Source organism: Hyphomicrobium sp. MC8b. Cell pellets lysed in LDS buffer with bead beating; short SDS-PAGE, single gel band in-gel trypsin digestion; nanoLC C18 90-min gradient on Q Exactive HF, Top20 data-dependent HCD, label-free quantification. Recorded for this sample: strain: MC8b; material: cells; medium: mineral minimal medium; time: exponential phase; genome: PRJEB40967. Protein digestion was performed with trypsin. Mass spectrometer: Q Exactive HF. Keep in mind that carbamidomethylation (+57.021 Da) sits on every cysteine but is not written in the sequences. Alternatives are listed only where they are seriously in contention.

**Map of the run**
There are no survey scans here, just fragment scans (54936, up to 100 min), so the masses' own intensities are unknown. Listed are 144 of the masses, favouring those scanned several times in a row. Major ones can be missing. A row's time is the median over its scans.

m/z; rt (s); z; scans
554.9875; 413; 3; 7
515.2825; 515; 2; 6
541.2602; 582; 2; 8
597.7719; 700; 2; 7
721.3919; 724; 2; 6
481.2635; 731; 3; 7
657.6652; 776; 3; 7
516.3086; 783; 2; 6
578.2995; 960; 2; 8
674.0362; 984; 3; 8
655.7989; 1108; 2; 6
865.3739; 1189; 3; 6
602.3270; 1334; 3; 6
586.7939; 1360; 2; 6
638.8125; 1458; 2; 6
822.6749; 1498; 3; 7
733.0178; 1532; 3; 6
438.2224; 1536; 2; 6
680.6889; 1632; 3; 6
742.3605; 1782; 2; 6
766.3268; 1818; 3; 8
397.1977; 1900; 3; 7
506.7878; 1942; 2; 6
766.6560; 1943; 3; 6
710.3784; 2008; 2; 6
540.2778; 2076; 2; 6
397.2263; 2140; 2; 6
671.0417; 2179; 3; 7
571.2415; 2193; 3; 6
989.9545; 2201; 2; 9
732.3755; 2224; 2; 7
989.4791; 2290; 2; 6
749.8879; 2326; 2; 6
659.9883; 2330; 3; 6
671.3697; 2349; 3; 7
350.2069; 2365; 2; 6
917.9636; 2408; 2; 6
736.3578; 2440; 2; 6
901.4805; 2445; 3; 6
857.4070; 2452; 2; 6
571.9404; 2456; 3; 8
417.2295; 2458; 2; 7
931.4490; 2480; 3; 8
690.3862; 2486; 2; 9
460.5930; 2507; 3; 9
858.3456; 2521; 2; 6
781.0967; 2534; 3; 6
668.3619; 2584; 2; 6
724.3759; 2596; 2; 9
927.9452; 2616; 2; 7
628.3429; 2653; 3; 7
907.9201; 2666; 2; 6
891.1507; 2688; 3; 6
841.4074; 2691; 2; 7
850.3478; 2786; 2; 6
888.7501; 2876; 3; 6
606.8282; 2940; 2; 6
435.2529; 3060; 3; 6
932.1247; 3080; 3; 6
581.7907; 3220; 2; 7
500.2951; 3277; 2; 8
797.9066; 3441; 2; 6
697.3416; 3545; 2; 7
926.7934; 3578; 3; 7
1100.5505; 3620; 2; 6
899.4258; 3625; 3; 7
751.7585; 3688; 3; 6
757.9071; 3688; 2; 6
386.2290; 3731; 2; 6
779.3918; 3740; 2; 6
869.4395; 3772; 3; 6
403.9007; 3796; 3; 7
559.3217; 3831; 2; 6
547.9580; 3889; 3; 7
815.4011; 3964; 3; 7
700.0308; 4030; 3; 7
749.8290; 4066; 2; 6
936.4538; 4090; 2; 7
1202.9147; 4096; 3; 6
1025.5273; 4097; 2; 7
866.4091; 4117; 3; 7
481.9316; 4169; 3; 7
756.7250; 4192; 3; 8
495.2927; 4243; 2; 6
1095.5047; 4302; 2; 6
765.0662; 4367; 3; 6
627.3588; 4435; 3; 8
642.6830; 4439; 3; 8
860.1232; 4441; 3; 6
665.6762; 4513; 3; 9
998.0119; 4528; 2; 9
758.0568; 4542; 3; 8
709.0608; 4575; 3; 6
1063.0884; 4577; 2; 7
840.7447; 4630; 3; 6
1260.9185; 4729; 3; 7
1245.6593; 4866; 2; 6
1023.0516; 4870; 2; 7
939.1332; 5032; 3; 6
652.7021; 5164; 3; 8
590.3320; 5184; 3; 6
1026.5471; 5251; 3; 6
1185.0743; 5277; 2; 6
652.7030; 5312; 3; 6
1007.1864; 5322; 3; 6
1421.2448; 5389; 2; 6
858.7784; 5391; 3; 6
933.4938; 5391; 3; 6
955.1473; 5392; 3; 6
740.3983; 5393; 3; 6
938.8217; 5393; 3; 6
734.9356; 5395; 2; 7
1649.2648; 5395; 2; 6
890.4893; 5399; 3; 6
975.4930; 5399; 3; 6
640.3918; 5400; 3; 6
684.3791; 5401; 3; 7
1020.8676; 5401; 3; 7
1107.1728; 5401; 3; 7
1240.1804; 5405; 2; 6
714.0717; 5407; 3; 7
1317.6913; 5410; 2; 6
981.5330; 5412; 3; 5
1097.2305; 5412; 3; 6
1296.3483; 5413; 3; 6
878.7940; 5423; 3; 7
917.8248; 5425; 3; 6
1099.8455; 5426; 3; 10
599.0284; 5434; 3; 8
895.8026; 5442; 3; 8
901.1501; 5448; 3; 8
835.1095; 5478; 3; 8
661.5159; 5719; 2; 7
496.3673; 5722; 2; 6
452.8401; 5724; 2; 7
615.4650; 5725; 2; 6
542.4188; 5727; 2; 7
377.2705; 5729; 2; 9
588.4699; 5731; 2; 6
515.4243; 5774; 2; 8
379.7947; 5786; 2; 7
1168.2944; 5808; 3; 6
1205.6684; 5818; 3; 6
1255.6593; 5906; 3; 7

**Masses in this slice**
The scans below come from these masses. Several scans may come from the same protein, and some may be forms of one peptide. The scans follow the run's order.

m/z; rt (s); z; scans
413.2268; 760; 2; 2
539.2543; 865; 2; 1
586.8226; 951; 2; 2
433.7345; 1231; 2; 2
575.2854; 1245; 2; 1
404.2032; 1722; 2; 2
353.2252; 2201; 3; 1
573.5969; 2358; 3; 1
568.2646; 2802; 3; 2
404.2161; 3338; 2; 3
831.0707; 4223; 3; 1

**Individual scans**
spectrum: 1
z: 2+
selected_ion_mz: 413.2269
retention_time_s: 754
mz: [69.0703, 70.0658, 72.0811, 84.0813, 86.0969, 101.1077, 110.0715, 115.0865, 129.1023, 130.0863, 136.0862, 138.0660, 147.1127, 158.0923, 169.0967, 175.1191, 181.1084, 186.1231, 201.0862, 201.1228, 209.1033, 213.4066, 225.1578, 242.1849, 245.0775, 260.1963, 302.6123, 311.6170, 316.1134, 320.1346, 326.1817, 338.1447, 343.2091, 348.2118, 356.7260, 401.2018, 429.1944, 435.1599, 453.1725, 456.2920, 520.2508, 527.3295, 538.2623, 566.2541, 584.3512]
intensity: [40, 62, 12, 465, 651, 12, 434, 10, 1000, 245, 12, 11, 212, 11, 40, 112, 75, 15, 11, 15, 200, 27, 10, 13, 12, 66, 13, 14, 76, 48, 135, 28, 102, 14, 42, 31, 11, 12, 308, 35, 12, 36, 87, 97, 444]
Proposed peptide: HAEDIIK, 0.99
Fragment ions: 147.1127 [y1 +K], 260.1963 [y2 +I], 209.1033 [b2 +HA], 338.1447 [b3 +E], 453.1725 [b4 +D], 566.2541 [b5 +I], 129.1023 [y1-H2O], 130.0863 [y1-NH3], 242.1849 [y2-H2O], 320.1346 [b3-H2O], 435.1599 [b4-H2O], 181.1084 [a2], 538.2623 [a5], 201.0862 [AE internal], 245.0775 [ED internal], 316.1134 [AED internal], 429.1944 [AEDI internal], 84.0813 [K-NH3 immonium], 86.0969 [L/I immonium], 101.1077 [K immonium], 110.0715 [H immonium]

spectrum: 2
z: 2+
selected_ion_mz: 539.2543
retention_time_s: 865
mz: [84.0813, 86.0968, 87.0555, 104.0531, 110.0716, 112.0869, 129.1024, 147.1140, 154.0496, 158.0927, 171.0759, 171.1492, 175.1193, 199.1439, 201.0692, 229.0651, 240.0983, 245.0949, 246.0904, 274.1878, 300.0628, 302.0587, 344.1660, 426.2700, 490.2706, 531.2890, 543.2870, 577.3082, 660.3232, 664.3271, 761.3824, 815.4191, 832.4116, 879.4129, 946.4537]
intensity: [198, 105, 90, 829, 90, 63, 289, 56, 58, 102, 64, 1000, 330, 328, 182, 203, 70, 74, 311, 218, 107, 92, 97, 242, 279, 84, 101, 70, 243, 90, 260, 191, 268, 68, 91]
Proposed peptide: MNATEQEVR, 0.99
Fragment ions: 175.1193 [y1 +R], 274.1878 [y2 +V], 531.2890 [y4 +QE], 660.3232 [y5 +E], 761.3824 [y6 +T], 832.4116 [y7 +A], 946.4537 [y8 +N], 246.0904 [b2 +MN], 158.0927 [y1-NH3], 229.0651 [b2-NH3], 87.0555 [N immonium], 104.0531 [M immonium], 112.0869 [R-NH3 immonium]

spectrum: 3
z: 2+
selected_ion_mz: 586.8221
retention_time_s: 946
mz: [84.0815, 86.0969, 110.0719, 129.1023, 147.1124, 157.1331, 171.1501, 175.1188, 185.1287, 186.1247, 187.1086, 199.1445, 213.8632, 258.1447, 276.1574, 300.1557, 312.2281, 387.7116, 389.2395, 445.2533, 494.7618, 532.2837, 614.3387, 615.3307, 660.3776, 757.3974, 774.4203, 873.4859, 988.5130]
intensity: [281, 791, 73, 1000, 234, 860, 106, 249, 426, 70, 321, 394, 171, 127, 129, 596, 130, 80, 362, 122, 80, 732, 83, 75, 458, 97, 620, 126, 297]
Proposed peptide: not identified

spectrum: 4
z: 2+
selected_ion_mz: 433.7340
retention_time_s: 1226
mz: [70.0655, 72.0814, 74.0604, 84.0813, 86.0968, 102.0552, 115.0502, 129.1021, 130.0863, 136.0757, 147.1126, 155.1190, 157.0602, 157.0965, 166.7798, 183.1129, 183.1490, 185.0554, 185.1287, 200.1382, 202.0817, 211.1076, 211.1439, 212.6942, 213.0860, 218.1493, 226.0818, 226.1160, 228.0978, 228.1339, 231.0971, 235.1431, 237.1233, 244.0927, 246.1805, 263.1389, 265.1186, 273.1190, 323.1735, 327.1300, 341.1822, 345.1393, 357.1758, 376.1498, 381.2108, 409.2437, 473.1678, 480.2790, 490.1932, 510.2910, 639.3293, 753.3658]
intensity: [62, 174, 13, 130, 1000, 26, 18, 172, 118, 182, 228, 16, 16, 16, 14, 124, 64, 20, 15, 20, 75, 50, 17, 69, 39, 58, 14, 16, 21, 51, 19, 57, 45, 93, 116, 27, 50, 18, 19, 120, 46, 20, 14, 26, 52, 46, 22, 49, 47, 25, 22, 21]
Proposed peptide: LNETYVK, 0.99
Fragment ions: 147.1126 [y1 +K], 246.1805 [y2 +V], 409.2437 [y3 +Y], 510.2910 [y4 +T], 639.3293 [y5 +E], 228.1339 [b2 +LN], 357.1758 [b3 +E], 129.1021 [y1-H2O], 130.0863 [y1-NH3], 211.1076 [b2-NH3], 200.1382 [a2], 213.0860 [ET-H2O internal], 226.0818 [NE-H2O internal], 231.0971 [ET internal], 235.1431 [YV-CO internal], 237.1233 [TY-CO internal], 244.0927 [NE internal], 263.1389 [YV internal], 265.1186 [TY internal], 327.1300 [NET-H2O internal], 345.1393 [NET internal], 72.0814 [V immonium], 74.0604 [T immonium], 84.0813 [K-NH3 immonium], 86.0968 [L/I immonium], 102.0552 [E immonium], 136.0757 [Y immonium]

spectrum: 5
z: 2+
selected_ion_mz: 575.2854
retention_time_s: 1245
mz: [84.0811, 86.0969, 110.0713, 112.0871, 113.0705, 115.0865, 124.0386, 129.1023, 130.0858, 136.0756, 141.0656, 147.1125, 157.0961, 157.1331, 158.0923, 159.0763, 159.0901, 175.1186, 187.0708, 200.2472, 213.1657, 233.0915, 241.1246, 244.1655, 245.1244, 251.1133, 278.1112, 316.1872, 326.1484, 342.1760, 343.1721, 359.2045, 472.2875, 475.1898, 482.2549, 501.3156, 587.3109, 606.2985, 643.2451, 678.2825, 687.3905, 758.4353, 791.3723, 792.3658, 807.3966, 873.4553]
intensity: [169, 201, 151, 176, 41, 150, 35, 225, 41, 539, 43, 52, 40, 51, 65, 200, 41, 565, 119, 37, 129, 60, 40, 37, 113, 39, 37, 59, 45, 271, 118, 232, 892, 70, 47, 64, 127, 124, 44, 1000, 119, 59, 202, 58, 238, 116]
Proposed peptide: GERGYDLPSR, 0.99
Fragment ions: 175.1186 [y1 +R], 359.2045 [y3 +PS], 472.2875 [y4 +L], 587.3109 [y5 +D], 807.3966 [y7 +GY], 482.2549 [y8++ +R], 187.0708 [b2 +GE], 343.1721 [b3 +R], 678.2825 [b6 +GYD], 791.3723 [b7 +L], 158.0923 [y1-NH3], 245.1244 [y2-NH3], 342.1760 [y3-NH3], 326.1484 [b3-NH3], 159.0763 [a2], 86.0969 [L/I immonium], 112.0871 [R-NH3 immonium], 136.0756 [Y immonium]

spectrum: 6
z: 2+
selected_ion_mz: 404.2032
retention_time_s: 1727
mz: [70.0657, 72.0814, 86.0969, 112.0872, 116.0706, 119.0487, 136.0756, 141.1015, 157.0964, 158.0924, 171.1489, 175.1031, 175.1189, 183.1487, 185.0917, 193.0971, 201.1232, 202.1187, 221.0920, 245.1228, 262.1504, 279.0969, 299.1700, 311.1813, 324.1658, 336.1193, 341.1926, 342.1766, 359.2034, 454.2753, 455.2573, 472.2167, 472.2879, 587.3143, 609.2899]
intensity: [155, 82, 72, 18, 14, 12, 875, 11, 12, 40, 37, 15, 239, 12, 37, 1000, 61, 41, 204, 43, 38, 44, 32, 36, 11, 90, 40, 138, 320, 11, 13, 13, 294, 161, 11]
Against scan 5, this peptide measures about 342.16 Da lighter. Shared peaks include that scan's y1, y3, y4 and y5. Moved by the same mass: that scan's b6 to 336.1193 (b3 here).
Proposed peptide: GYDLPSR, 0.99
Fragment ions: 175.1189 [y1 +R], 262.1504 [y2 +S], 359.2034 [y3 +P], 472.2879 [y4 +L], 587.3143 [y5 +D], 221.0920 [b2 +GY], 336.1193 [b3 +D], 158.0924 [y1-NH3], 245.1228 [y2-NH3], 341.1926 [y3-H2O], 342.1766 [y3-NH3], 454.2753 [y4-H2O], 455.2573 [y4-NH3], 193.0971 [a2], 157.0964 [PS-CO internal], 185.0917 [PS internal], 279.0969 [YD internal], 70.0657 [P immonium], 86.0969 [L/I immonium], 112.0872 [R-NH3 immonium], 136.0756 [Y immonium]

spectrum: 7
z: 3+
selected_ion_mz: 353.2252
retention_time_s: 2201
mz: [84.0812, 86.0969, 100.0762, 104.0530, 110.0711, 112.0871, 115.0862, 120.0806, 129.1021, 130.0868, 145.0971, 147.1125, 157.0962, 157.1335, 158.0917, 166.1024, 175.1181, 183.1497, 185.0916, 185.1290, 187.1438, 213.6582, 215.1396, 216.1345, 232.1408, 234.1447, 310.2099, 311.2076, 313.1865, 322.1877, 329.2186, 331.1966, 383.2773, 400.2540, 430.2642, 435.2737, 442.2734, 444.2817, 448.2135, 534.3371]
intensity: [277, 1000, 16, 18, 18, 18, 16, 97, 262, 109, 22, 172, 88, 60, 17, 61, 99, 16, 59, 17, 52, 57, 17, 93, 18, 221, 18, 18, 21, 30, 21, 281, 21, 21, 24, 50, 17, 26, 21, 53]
Proposed peptide: SKLTLAIPSK, 0.99
Fragment ions: 147.1125 [y1 +K], 234.1447 [y2 +S], 331.1966 [y3 +P], 166.1024 [y3++], 444.2817 [y4 +I], 216.1345 [b2 +SK], 329.2186 [b3 +L], 430.2642 [b4 +T], 129.1021 [y1-H2O], 130.0868 [y1-NH3], 313.1865 [y3-H2O], 157.0962 [y3-H2O++], 311.2076 [b3-H2O], 157.1335 [LA-CO internal], 185.0916 [PS internal], 185.1290 [LA internal], 187.1438 [LT-CO internal], 215.1396 [LT internal], 84.0812 [K-NH3 immonium], 86.0969 [L/I immonium]

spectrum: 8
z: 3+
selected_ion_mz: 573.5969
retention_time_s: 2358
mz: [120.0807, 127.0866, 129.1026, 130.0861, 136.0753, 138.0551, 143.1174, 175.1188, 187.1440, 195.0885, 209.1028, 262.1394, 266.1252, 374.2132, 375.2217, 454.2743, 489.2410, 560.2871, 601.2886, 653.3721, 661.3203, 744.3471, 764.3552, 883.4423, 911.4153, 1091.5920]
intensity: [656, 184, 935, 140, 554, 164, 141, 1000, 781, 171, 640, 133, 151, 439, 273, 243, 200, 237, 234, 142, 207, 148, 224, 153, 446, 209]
Proposed peptide: TLDRDYFM(+15.99)TADQAR, 0.99
Fragment ions: 175.1188 [y1 +R], 374.2132 [y3 +QA], 489.2410 [y4 +D], 560.2871 [y5 +A], 661.3203 [y6 +T], 601.2886 [b5], 764.3552 [b6 +Y], 911.4153 [b7 +F], 187.1440 [a2], 120.0807 [F immonium], 136.0753 [Y immonium]

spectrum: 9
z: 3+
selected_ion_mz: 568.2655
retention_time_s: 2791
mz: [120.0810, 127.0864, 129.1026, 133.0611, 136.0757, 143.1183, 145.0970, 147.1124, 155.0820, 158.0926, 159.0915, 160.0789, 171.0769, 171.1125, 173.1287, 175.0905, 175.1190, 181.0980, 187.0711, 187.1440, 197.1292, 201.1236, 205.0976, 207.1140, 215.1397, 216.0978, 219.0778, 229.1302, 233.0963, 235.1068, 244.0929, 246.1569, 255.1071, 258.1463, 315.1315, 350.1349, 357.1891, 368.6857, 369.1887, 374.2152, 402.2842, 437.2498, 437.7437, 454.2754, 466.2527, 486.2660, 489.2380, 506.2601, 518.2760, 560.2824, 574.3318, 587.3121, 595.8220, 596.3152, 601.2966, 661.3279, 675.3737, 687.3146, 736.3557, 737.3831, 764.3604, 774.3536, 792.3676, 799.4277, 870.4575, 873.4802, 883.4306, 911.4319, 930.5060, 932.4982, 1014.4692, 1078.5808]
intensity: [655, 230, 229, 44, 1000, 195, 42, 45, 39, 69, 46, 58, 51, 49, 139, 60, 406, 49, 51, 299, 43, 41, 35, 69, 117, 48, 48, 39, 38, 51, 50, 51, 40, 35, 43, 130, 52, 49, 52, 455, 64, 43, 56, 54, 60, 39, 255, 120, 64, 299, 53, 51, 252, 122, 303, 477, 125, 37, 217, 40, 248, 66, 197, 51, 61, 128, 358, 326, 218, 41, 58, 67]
Against scan 8, this peptide measures about 15.99 Da lighter. Recurring here: that scan's b5, b6, b7, y1, y3, y4, y5 and y6.
Proposed peptide: TLDRDYFMTADQAR, 0.99
Fragment ions: 175.1190 [y1 +R], 246.1569 [y2 +A], 374.2152 [y3 +Q], 489.2380 [y4 +D], 560.2824 [y5 +A], 661.3279 [y6 +T], 792.3676 [y7 +M], 687.3146 [y11++], 215.1397 [b2 +TL], 486.2660 [b4 +DR], 601.2966 [b5 +D], 764.3604 [b6 +Y], 911.4319 [b7 +F], 158.0926 [y1-NH3], 229.1302 [y2-NH3], 357.1891 [y3-NH3], 774.3536 [y7-H2O], 197.1292 [b2-H2O], 187.1440 [a2], 883.4306 [a7], 187.0711 [AD internal], 216.0978 [DQ-CO internal], 233.0963 [MT internal], 244.0929 [DQ internal], 315.1315 [ADQ internal], 120.0810 [F immonium], 136.0757 [Y immonium]

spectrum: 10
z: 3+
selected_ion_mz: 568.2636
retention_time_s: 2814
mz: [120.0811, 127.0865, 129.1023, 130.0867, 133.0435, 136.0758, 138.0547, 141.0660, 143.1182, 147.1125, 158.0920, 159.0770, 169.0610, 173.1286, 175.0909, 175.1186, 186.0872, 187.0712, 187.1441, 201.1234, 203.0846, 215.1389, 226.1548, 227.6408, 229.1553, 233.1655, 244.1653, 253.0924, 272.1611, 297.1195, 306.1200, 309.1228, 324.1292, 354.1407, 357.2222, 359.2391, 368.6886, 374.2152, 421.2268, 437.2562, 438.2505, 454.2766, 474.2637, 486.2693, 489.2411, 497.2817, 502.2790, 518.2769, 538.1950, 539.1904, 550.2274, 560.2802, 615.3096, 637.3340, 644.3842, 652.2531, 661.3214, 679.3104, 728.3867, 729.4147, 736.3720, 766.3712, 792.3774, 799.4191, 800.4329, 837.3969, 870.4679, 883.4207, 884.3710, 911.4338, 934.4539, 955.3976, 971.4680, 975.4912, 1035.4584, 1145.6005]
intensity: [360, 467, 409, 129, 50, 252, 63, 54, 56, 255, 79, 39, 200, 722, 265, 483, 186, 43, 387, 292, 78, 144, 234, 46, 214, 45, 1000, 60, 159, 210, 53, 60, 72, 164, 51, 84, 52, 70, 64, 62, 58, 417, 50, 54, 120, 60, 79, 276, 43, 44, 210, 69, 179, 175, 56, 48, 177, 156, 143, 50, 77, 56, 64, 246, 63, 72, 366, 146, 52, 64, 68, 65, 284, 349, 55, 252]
Same precursor as scan 9 and at about the same time. The peaks in common include scan 9's b4, b7, y1, y3, y4, y5, y6 and y7.
Proposed peptide: TLDRDYFMTADQAR, 0.90
Fragment ions: 175.1186 [y1 +R], 374.2152 [y3 +QA], 489.2411 [y4 +D], 560.2802 [y5 +A], 661.3214 [y6 +T], 792.3774 [y7 +M], 215.1389 [b2 +TL], 486.2693 [b4 +DR], 911.4338 [b7 +DYF], 158.0920 [y1-NH3], 187.1441 [a2], 120.0811 [F immonium], 136.0758 [Y immonium]

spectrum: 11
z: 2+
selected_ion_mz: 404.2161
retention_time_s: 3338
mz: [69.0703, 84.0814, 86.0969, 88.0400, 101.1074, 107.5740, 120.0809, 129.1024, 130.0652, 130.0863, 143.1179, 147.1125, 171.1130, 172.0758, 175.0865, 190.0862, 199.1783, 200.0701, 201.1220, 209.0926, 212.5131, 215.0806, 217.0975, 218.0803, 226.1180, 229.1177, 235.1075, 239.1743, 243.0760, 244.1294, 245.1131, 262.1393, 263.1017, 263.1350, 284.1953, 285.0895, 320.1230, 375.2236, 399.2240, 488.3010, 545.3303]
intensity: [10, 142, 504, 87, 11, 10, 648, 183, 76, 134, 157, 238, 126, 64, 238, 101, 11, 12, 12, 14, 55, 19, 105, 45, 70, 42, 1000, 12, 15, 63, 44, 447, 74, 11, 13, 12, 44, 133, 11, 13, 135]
Proposed peptide: DFGIIDK, 0.98
Fragment ions: 147.1125 [y1 +K], 262.1393 [y2 +D], 375.2236 [y3 +I], 488.3010 [y4 +I], 545.3303 [y5 +G], 263.1017 [b2 +DF], 320.1230 [b3 +G], 129.1024 [y1-H2O], 130.0863 [y1-NH3], 244.1294 [y2-H2O], 245.1131 [y2-NH3], 88.0400 [a1], 235.1075 [a2], 143.1179 [GI-CO internal], 171.1130 [GI internal], 201.1220 [ID-CO internal], 229.1177 [ID internal], 284.1953 [GII internal], 399.2240 [GIID internal], 84.0814 [K-NH3 immonium], 86.0969 [L/I immonium], 101.1074 [K immonium], 120.0809 [F immonium]

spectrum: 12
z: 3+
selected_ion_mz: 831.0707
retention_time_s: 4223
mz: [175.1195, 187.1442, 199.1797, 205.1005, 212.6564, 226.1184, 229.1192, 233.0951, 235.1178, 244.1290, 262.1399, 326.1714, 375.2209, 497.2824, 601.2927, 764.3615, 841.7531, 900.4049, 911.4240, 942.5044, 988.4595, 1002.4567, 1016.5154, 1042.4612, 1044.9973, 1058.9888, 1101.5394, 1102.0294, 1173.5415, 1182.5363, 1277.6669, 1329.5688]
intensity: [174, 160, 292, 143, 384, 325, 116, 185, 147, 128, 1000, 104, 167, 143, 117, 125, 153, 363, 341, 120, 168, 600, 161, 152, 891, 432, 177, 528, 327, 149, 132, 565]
Compared with scan 9, the neutral mass is about 788.42 Da heavier. Recurring here: that scan's b5, b6 and b7. Shifted by that mass: that scan's y4 to 1277.6669 (y11 here).
Proposed peptide: TLDRDYFMTADQARDFGIIDK, 0.99
Fragment ions: 262.1399 [y2 +DK], 375.2209 [y3 +I], 1277.6669 [y11], 601.2927 [b5], 764.3615 [b6 +Y], 911.4240 [b7 +F], 1042.4612 [b8 +M], 1329.5688 [b11 +TAD], 900.4049 [b15++], 1002.4567 [b17++ +FG], 1058.9888 [b18++ +I], 244.1290 [y2-H2O], 187.1442 [a2], 205.1005 [MT-CO internal], 229.1192 [LD internal], 233.0951 [MT internal]

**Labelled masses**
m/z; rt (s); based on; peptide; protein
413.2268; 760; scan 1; HAEDIIK; clpP
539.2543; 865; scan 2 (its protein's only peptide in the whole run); MNATEQEVR; tRNA/rRNA methyltransferase SpoU (N0BE44) (rests on one peptide)
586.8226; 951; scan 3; not assigned; -
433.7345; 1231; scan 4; LNETYVK; clpP
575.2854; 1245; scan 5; GERGYDLPSR; clpP
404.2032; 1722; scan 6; GYDLPSR; clpP
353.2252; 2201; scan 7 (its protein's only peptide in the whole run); SKLTLAIPSK; ATP phosphoribosyltransferase (A0A1I7NLE0) (rests on one peptide)
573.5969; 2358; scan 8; TLDRDYFM(+15.99)TADQAR; clpP
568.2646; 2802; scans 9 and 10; TLDRDYFMTADQAR; clpP
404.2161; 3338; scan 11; DFGIIDK; clpP
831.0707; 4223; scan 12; TLDRDYFMTADQARDFGIIDK; clpP

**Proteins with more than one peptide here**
- Scans 1, 4, 5, 6, 8, 9, 10, 11 and 12: 7 peptides of ATP-dependent Clp protease proteolytic subunit (clpP, A0A1I7NGB5, Hyphomicrobium facile). These scans cover residues 23-32, 148-154, 159-165 and 177-197 of its 216 residues.